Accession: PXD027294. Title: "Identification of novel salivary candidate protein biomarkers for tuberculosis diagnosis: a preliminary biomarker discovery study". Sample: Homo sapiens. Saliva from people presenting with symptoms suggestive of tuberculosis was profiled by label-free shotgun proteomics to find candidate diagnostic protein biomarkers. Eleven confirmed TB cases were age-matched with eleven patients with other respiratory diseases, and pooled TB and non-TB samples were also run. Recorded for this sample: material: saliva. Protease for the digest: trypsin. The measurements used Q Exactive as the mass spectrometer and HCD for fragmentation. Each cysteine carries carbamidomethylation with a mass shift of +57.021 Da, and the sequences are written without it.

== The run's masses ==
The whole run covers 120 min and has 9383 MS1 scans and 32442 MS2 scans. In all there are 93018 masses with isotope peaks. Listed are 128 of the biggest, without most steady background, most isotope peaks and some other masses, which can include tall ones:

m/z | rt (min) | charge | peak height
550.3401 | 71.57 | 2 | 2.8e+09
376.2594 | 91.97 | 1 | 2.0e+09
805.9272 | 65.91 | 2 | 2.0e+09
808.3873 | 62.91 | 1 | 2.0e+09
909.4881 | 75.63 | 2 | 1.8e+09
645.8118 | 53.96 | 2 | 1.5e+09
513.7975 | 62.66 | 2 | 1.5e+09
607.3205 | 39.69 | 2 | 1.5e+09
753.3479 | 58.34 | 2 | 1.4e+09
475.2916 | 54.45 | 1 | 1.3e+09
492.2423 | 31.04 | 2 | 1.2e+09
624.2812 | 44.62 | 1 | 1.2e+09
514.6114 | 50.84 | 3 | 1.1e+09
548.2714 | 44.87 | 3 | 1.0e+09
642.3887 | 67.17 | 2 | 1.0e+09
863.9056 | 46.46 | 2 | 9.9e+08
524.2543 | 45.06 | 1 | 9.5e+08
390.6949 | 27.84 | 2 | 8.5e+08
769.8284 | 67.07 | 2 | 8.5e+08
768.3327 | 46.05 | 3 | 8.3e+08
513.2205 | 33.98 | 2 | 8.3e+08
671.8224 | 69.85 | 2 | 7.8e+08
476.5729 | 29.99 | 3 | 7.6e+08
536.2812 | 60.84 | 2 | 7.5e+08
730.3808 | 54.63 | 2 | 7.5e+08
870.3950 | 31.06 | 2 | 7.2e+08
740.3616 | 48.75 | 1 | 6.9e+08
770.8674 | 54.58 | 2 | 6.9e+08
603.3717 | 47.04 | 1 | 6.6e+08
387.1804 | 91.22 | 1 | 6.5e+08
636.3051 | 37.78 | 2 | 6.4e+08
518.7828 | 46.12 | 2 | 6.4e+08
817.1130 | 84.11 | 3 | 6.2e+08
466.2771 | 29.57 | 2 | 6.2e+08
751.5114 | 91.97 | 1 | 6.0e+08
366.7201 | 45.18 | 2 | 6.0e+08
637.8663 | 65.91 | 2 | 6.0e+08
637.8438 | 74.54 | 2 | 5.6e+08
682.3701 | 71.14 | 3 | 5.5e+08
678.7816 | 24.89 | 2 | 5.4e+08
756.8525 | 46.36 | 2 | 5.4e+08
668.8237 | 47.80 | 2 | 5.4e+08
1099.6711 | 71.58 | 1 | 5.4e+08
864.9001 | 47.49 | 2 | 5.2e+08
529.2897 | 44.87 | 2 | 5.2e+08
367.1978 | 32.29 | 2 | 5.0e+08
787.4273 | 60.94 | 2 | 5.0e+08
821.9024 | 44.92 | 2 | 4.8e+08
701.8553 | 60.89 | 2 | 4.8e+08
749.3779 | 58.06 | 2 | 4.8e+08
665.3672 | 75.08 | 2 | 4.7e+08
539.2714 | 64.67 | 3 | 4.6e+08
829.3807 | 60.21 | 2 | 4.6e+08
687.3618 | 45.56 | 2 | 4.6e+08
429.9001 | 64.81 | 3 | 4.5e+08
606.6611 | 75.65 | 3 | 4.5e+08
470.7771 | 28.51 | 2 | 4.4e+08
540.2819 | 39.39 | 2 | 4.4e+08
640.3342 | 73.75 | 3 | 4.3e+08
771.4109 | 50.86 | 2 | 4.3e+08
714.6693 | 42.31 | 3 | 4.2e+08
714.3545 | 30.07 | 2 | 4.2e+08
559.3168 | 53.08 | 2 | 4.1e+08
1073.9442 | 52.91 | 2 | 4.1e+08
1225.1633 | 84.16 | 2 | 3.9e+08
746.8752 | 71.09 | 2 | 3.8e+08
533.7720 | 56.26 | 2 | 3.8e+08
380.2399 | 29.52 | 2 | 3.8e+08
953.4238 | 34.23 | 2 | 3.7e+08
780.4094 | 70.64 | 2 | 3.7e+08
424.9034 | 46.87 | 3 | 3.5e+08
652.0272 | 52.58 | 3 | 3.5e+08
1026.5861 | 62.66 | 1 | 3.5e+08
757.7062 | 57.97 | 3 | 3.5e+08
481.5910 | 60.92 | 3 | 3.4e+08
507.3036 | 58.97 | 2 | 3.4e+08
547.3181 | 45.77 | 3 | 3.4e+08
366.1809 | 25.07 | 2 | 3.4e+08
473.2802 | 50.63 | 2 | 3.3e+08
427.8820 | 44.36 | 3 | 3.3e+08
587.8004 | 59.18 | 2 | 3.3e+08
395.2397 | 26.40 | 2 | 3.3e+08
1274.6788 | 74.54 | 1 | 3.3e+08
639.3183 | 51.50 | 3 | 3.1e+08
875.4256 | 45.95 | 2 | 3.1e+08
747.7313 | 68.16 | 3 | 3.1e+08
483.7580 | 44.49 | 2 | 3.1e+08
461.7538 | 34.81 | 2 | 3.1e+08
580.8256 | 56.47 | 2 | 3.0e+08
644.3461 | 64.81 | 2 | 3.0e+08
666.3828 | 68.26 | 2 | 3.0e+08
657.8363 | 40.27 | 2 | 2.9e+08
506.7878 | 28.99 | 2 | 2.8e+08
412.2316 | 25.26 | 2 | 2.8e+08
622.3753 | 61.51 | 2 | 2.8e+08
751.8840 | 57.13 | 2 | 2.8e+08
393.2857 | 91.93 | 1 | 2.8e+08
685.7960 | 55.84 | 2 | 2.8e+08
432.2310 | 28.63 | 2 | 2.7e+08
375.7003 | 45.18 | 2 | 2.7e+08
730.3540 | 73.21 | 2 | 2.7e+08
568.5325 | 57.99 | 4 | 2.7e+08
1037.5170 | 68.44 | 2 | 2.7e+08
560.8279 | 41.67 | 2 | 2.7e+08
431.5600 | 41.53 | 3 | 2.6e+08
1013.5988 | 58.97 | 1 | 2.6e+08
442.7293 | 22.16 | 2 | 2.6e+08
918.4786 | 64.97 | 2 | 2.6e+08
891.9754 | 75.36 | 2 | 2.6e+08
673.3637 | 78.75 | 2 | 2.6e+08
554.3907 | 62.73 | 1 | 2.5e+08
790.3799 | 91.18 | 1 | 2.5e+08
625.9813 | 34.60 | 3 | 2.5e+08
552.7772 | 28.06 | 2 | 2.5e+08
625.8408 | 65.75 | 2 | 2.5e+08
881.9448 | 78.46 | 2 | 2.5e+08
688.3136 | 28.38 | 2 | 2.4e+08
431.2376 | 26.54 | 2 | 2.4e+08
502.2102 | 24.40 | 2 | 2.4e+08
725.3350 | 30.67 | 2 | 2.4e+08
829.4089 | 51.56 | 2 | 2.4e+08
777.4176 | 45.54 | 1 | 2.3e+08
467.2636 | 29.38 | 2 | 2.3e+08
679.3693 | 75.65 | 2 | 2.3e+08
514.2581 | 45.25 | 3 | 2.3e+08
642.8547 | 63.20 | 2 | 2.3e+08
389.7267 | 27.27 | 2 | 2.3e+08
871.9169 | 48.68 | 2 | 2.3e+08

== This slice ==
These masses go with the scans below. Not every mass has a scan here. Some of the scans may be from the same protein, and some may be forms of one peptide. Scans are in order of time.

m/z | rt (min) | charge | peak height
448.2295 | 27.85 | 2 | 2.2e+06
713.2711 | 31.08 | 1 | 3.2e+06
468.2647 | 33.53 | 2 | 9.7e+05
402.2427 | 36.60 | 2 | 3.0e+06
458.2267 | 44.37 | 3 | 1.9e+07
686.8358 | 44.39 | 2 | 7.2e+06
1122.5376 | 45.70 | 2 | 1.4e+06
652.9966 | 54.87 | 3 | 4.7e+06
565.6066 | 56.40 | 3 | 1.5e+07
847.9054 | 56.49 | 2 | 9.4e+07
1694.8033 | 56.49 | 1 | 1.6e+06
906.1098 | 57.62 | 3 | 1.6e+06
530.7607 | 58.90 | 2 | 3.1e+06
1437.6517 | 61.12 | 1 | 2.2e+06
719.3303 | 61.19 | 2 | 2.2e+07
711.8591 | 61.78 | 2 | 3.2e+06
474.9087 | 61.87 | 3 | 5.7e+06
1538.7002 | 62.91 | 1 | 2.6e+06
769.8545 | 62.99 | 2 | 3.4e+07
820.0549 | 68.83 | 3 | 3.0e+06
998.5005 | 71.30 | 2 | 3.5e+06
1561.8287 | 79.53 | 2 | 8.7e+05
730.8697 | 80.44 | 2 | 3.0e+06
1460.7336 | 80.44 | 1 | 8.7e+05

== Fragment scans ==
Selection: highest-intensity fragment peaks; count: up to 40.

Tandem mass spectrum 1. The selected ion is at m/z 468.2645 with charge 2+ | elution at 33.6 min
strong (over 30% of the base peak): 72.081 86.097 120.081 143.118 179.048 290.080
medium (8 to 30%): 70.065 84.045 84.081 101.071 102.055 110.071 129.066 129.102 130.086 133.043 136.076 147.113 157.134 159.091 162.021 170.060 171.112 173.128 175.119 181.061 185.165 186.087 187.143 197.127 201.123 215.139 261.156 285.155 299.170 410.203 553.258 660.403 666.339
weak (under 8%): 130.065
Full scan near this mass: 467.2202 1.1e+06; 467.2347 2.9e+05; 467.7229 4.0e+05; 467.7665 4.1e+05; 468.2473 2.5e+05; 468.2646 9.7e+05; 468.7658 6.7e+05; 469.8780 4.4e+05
Proposed sequence: GLVLYENK
Reliability: 85%
Source protein: Protein Niban 2 (NIBAN2, Q96TA1)
Annotated peaks:
72.08  Imm-V
84.05  Imm-E-H2O
84.08  Imm-K-NH3
86.10  Imm-L/I
102.06  Imm-E
129.10  y1-H2O
130.09  y1-NH3
136.08  Imm-Y
143.12  a2
147.11  y1
171.11  b2
261.16  y2
553.26  y4
666.34  y5

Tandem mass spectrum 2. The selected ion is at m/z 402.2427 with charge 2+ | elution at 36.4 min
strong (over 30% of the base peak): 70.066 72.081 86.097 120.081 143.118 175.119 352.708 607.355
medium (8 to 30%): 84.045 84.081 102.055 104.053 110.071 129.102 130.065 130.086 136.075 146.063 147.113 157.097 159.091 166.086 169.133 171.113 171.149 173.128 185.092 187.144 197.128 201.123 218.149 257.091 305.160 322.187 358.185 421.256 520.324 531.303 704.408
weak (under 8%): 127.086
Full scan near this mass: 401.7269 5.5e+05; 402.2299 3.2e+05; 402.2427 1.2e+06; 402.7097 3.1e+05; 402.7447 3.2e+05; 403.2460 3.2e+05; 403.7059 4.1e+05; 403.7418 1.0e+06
Proposed sequence: SPVVVFR
Reliability: 80%
Source protein: Pyridoxal-dependent decarboxylase domain-containing protein 1 (PDXDC1, Q6P996) (or a close relative), if the peptide is right
Annotated peaks:
70.07  Imm-P
72.08  Imm-V
120.08  Imm-F
157.10  a2
175.12  y1
185.09  b2
305.16  y2-NH3
322.19  y2
421.26  y3
520.32  y4

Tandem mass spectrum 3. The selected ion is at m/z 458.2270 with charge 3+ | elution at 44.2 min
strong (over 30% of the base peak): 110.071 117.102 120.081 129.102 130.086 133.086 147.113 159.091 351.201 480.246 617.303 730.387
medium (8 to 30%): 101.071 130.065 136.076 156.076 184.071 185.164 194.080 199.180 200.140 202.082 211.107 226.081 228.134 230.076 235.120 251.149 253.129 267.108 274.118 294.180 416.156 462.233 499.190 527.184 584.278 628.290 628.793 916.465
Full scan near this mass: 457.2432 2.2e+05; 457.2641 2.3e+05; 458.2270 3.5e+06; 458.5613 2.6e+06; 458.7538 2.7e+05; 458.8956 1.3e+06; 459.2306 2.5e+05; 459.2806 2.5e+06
Proposed sequence: VQNDWLHEGFK
Reliability: 99%
Source protein: Guanylate-binding protein 6 (GBP6, Q6ZN66)
Annotated peaks:
101.07  Imm-Q
110.07  Imm-H
120.08  Imm-F
129.10  y1-H2O
130.09  y1-NH3
147.11  y1
159.09  Imm-W
200.14  a2
202.08  internal ND-CO
211.11  b2-NH3
228.13  b2
230.08  internal ND
251.15  internal LH
267.11  internal HE
294.18  y2
351.20  y3
416.16  internal NDW
462.23  y4-H2O
480.25  y4
617.30  y5
628.29  y10-H2O++
628.79  y10-NH3++
730.39  y6
916.47  y7

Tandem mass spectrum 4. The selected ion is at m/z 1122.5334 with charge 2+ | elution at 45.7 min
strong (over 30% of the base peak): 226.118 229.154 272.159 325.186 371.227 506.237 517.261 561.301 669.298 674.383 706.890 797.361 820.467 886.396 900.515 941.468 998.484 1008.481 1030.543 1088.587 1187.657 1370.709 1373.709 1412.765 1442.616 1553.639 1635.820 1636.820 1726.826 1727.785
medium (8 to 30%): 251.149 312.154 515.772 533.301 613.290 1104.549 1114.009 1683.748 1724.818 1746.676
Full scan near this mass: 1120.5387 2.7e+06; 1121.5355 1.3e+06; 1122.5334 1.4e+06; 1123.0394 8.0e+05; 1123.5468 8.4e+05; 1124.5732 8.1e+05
Proposed sequence: KGDFLLQNEESSVQYCQAK
Reliability: 90%
Source protein: Guanylate-binding protein 6 (GBP6, Q6ZN66)
Annotated peaks:
506.24  y4
561.30  b5
669.30  y5
674.38  b6
797.36  y6
1114.01  precursor-NH3++
1442.62  y12
1553.64  y13-NH3
1683.75  y14

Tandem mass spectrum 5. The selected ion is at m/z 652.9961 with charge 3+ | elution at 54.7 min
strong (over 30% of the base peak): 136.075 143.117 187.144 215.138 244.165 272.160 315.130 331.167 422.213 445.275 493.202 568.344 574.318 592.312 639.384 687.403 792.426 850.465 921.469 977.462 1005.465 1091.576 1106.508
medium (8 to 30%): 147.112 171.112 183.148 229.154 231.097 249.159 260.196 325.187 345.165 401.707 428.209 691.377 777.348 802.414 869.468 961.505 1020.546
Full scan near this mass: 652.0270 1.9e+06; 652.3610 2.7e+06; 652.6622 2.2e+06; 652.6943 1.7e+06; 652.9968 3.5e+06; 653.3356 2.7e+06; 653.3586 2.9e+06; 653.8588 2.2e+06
Proposed sequence: LNGHPITEDEYLENALK at M+1
Reliability: 99%
Source protein: Guanylate-binding protein 6 (GBP6, Q6ZN66)
Annotated peaks:
136.08  Imm-Y
147.11  y1
260.20  y2
315.13  internal ENA
422.21  b4
445.28  y4
574.32  y5
687.40  y6
850.47  y7
977.46  b9
1106.51  b10

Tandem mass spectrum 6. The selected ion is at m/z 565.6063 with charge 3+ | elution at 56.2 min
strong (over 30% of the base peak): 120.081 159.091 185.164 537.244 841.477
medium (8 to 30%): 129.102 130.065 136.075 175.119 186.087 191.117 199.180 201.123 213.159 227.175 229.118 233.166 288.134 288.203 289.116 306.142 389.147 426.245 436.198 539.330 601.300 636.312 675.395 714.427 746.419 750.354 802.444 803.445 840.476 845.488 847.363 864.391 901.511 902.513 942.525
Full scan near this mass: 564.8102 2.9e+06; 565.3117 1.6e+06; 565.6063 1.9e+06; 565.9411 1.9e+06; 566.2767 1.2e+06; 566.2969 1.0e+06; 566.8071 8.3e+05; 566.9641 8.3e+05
Proposed sequence: LVVECVMNNVTCTR
Reliability: 99%
Source protein: Fatty acid-binding protein 5 (FABP5, Q01469)
Annotated peaks:
175.12  y1
185.16  a2
213.16  b2
389.15  internal VEC
436.20  y3
537.24  y4
601.30  b5
636.31  y5
750.35  y6
847.36  y7-NH3
864.39  y7

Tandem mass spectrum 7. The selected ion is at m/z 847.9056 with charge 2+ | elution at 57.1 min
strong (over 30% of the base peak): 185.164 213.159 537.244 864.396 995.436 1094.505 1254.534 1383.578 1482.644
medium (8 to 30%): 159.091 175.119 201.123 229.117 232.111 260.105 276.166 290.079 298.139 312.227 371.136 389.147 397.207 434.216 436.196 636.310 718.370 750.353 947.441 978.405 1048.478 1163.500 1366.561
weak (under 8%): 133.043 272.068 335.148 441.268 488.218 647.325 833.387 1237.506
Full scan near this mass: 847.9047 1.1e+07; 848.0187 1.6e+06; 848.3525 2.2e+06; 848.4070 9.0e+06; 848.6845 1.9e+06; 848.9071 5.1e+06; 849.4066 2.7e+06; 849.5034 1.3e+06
The same neutral mass as scan 6, at another charge. Recurring here: scan 6's b2, y1, y3, y4, y5, y6 and y7.
Proposed sequence: LVVECVMNNVTCTR
Reliability: 99%
Source protein: Fatty acid-binding protein 5 (FABP5, Q01469)
Annotated peaks:
133.04  Imm-C(cam)
175.12  y1
185.16  a2
201.12  internal VT
213.16  b2
229.12  internal VE
232.11  internal CV-CO
260.11  internal CV
272.07  internal EC-H2O
276.17  y2
290.08  internal EC
312.23  b3
371.14  internal VEC-H2O
389.15  internal VEC
436.20  y3
441.27  b4
488.22  internal VVEC
537.24  y4
636.31  y5
750.35  y6
864.40  y7
978.41  y8-NH3
995.44  y8
1094.51  y9
1237.51  y10-NH3
1254.53  y10
1366.56  y11-NH3
1383.58  y11
1482.64  y12

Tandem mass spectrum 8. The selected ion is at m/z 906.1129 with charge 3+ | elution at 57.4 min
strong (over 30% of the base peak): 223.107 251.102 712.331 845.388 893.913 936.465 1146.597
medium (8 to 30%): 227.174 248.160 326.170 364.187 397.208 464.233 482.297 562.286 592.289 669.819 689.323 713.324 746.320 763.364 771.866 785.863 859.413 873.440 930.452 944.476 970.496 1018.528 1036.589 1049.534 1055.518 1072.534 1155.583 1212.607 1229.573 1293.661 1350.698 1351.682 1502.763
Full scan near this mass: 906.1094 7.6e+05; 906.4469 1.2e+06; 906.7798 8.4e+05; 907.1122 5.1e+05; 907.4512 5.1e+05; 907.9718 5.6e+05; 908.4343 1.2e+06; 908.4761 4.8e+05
Proposed sequence: SYLMNHLAGQNHGFPLGSTVQSETK
Reliability: 99%
Source protein: Guanylate-binding protein 6 (GBP6, Q6ZN66)
Annotated peaks:
223.11  a2
248.16  y2
251.10  b2
364.19  b3
464.23  y4
592.29  y5
712.33  b13++
746.32  b6
785.86  b14++
859.41  b7
930.45  b8
936.47  y9
1049.53  y10
1146.60  y11
1229.57  b11
1293.66  y12
1350.70  y13

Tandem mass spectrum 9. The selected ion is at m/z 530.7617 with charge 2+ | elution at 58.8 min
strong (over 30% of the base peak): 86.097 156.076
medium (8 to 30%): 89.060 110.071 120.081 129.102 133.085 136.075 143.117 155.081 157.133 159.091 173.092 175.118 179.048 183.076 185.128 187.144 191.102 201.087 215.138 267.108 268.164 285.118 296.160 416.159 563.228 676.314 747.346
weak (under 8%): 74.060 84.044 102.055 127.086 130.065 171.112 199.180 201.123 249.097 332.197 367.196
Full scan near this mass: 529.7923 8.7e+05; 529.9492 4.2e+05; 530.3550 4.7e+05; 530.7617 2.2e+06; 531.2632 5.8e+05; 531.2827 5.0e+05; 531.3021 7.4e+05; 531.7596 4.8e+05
Proposed sequence: EAIAIFMEH
Reliability: 99%
Source protein: Guanylate-binding protein 6 (GBP6, Q6ZN66)
Annotated peaks:
84.04  Imm-E-H2O
86.10  Imm-L/I
102.06  a1
110.07  Imm-H
120.08  Imm-F
156.08  y1
157.13  internal AI-CO
173.09  a2
183.08  b2-H2O
185.13  internal AI
201.09  b2
267.11  y2-H2O
285.12  y2
296.16  b3-H2O
332.20  internal AIF
367.20  b4-H2O
416.16  y3
563.23  y4
676.31  y5
747.35  y6

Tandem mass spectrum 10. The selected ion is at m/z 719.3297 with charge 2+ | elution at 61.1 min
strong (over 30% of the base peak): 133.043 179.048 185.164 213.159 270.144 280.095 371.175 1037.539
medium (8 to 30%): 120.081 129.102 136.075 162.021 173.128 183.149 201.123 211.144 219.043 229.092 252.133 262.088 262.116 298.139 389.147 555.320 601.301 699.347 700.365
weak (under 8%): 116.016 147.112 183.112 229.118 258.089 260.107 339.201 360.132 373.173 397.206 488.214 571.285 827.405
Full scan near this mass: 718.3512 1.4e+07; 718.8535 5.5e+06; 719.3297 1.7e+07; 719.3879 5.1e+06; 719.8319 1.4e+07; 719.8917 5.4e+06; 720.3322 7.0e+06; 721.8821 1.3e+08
Relative to scan 7, this peptide measures about 257.15 Da lighter. Shared peaks include scan 7's b2. Moved by the same mass: that scan's y3 to 179.05 (y1 here), y4 to 280.10 (y2 here).
Proposed sequence: LVVECVMNNVTC
Reliability: 90%
Source protein: Fatty acid-binding protein 5 (FABP5, Q01469)
Annotated peaks:
133.04  Imm-C(cam)
173.13  internal VT-CO
179.05  y1
183.11  internal VT-H2O
185.16  a2
201.12  internal VT
213.16  b2
229.09  internal NN
229.12  internal VE
260.11  internal CV
262.09  y2-H2O
280.10  y2
360.13  internal MNN
389.15  internal VEC
488.21  internal VVEC
601.30  b5
700.37  b6

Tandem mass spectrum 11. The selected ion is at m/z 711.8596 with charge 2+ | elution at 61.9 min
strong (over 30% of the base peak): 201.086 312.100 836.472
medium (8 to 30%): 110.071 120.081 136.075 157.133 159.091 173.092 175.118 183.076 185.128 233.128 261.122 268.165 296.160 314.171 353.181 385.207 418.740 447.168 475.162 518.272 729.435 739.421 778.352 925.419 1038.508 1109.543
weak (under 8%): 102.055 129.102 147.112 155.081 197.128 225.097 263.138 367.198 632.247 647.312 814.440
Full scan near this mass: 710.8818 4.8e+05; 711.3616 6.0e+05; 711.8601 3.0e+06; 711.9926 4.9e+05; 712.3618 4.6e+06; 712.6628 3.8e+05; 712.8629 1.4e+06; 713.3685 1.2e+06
Against scan 9, the neutral mass is about 362.20 Da heavier. Recurring here: scan 9's b2. Shifted by that mass: scan 9's y1 to 518.27 (y4 here), y2 to 647.31 (y5 here), y3 to 778.35 (y6 here), y4 to 925.42 (y7 here), y5 to 1038.51 (y8 here).
Proposed sequence: EAIAIFMEHSFK
Reliability: 99%
Source protein: Guanylate-binding protein 6 (GBP6, Q6ZN66)
Annotated peaks:
102.06  a1
110.07  Imm-H
120.08  Imm-F
129.10  y1-H2O
147.11  y1
157.13  internal AI-CO
173.09  a2
183.08  b2-H2O
185.13  internal AI
201.09  b2
225.10  internal HS
296.16  b3-H2O
314.17  b3
367.20  b4-H2O
385.21  b4
518.27  y4
647.31  y5
778.35  y6
925.42  y7
1038.51  y8
1109.54  y9

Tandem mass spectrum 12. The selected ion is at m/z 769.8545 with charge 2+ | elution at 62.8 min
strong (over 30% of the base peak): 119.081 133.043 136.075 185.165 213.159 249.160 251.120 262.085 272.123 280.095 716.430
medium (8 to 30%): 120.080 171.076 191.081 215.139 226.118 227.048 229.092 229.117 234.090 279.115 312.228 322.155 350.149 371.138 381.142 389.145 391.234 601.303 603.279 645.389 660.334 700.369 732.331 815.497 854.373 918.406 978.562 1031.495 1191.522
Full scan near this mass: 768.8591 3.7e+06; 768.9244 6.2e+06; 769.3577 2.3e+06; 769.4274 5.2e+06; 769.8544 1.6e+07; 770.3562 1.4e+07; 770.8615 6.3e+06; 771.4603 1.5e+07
Compared with scan 10, the neutral mass is about 101.05 Da heavier. The peaks in common include scan 10's b2, b5 and b6. Moved by the same mass: that scan's y1 to 280.10 (y2 here), y2 to 381.14 (y3 here).
Proposed sequence: LVVECVMNNVTCT
Reliability: 99%
Source protein: Fatty acid-binding protein 5 (FABP5, Q01469)
Annotated peaks:
133.04  Imm-C(cam)
185.17  a2
213.16  b2
262.09  y2-H2O
280.10  y2
312.23  b3
371.14  internal VEC-H2O
381.14  y3
389.15  internal VEC
601.30  b5
700.37  b6

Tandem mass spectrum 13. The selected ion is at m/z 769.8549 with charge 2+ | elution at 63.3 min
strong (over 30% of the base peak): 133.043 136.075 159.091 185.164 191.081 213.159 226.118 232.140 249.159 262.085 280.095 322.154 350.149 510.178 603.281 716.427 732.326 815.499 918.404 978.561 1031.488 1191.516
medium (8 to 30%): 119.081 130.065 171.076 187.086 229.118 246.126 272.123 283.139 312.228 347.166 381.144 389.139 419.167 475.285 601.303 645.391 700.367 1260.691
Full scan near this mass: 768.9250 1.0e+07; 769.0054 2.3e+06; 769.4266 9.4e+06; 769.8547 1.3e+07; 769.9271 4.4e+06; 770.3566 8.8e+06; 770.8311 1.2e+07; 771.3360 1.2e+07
The same precursor as scan 12. The peaks in common include that scan's b2, b3, b5, b6, y2 and y3.
Proposed sequence: LVVECVMNNVTCT
Reliability: 99%
Source protein: Fatty acid-binding protein 5 (FABP5, Q01469)
Annotated peaks:
133.04  Imm-C(cam)
185.16  a2
213.16  b2
262.09  y2-H2O
280.10  y2
312.23  b3
381.14  y3
601.30  b5
700.37  b6

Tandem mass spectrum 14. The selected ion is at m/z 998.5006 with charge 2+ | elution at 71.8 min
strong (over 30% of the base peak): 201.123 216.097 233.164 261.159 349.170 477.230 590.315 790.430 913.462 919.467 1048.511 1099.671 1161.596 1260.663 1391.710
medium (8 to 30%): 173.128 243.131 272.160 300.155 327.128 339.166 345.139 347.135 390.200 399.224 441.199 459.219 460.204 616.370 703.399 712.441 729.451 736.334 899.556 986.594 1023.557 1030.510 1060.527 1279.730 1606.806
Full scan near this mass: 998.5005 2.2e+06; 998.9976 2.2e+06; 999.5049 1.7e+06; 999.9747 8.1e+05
Proposed sequence: FLESQMVIEESILQSDK
Reliability: 99%
Source protein: Guanylate-binding protein 6 (GBP6, Q6ZN66)
Annotated peaks:
173.13  internal SI-CO
201.12  internal SI
216.10  internal SQ
233.16  a2
243.13  internal LE
261.16  b2
327.13  internal ESQ-H2O
345.14  internal ESQ
347.14  internal SQM
349.17  y3
390.20  b3
459.22  b4-H2O
460.20  y4-NH3
477.23  b4
590.32  y5
703.40  y6
736.33  b6
790.43  y7
919.47  y8
1030.51  y9-H2O
1048.51  y9
1161.60  y10
1260.66  y11
1391.71  y12
1606.81  y14

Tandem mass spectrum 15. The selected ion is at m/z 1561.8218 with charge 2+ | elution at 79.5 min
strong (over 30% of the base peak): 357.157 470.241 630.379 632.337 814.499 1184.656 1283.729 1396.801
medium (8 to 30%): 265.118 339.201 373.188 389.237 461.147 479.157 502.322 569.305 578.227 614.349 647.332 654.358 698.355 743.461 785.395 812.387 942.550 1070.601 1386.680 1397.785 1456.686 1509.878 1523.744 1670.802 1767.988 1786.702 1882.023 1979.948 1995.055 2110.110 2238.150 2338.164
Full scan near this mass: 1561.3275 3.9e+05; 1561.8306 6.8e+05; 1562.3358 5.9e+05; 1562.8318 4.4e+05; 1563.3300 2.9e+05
Proposed sequence: MLAPVCLVENNNEQLLVNQQAIQILEK at M+1
Reliability: 45%
Other candidates: MLAPVCLVENNNEQ[+0.9840]LLVNQQAIQILEK, 25%; MLAPVCLVENNN[+0.9840]EQLLVNQQAIQILEK, 10%; MLAPVCLVEN[+0.9840]NNEQLLVNQQAIQILEK, 5%
Source protein: Guanylate-binding protein 6 (GBP6, Q6ZN66)
Annotated peaks under the best match:
357.16  internal PVC
373.19  internal VCL
389.24  y3
470.24  internal PVCL
502.32  y4
569.31  internal PVCLV
630.38  y5
743.46  y6
785.40  b7
814.50  y7
942.55  y8
1070.60  y9
1184.66  y10
1283.73  y11
1396.80  y12
1509.88  y13
1995.06  y17
2238.15  y19

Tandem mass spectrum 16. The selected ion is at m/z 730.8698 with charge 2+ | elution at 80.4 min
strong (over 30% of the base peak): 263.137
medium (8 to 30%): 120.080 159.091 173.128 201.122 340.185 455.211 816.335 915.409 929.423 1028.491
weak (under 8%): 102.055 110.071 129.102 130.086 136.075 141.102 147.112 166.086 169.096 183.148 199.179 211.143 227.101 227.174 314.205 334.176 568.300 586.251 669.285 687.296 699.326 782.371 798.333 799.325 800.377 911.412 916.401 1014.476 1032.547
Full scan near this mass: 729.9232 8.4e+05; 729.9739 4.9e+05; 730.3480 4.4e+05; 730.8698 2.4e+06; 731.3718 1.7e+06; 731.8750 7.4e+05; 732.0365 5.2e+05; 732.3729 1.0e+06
Proposed sequence: IPELDMTEVVAPF
Reliability: 99%
Source protein: Prosaposin (PSAP, P07602)
Annotated peaks:
102.06  Imm-E
120.08  Imm-F
141.10  internal AP-CO
166.09  y1
169.10  internal AP
183.15  a2
211.14  b2
227.10  internal PE
263.14  y2
334.18  y3
340.19  b3
455.21  internal PELD
568.30  b5
586.25  internal PELDM
687.30  internal PELDMT
782.37  b7-H2O
800.38  b7
911.41  b8-H2O
929.42  b8
1028.49  b9

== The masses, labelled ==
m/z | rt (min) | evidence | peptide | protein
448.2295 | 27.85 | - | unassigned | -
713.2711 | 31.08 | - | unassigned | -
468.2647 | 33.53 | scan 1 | GLVLYENK | NIBAN2
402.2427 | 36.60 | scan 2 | SPVVVFR (uncertain) | PDXDC1 (or a close relative), if the peptide is right
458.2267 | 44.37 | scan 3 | VQNDWLHEGFK | GBP6
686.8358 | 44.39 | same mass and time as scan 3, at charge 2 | VQNDWLHEGFK | GBP6
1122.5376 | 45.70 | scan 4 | KGDFLLQNEESSVQYCQAK | GBP6
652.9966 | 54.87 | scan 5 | LNGHPITEDEYLENALK at M+1 | GBP6
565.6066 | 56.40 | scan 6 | LVVECVMNNVTCTR | FABP5
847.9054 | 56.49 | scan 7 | LVVECVMNNVTCTR | FABP5
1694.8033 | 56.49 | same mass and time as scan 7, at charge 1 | LVVECVMNNVTCTR | FABP5
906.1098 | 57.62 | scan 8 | SYLMNHLAGQNHGFPLGSTVQSETK | GBP6
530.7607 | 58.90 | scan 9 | EAIAIFMEH | GBP6
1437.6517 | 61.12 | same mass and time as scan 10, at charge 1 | LVVECVMNNVTC | FABP5
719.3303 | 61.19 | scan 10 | LVVECVMNNVTC | FABP5
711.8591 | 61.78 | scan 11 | EAIAIFMEHSFK | GBP6
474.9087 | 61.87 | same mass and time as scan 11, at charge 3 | EAIAIFMEHSFK | GBP6
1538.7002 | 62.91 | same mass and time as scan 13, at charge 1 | LVVECVMNNVTCT | FABP5
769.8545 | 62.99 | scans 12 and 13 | LVVECVMNNVTCT | FABP5
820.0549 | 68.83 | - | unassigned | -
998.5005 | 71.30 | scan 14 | FLESQMVIEESILQSDK | GBP6
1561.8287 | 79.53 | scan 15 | MLAPVCLVENNNEQLLVNQQAIQILEK at M+1 (modification uncertain) | GBP6
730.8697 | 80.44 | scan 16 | IPELDMTEVVAPF | PSAP
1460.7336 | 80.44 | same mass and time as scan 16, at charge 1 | IPELDMTEVVAPF | PSAP

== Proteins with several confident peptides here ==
- Scans 3, 4, 5, 8, 9, 11, 14 and 15: 8 peptides of Guanylate-binding protein 6 (GBP6, Q6ZN66). These scans cover residues 7-33, 52-76, 189-205, 362-373, 391-409, 463-479 and 555-565 of its 633 residues.
- Scans 6, 7, 10, 12 and 13: 3 peptides of Fatty acid-binding protein 5 (FABP5, Q01469). These scans cover residues 116-129 of its 135 residues.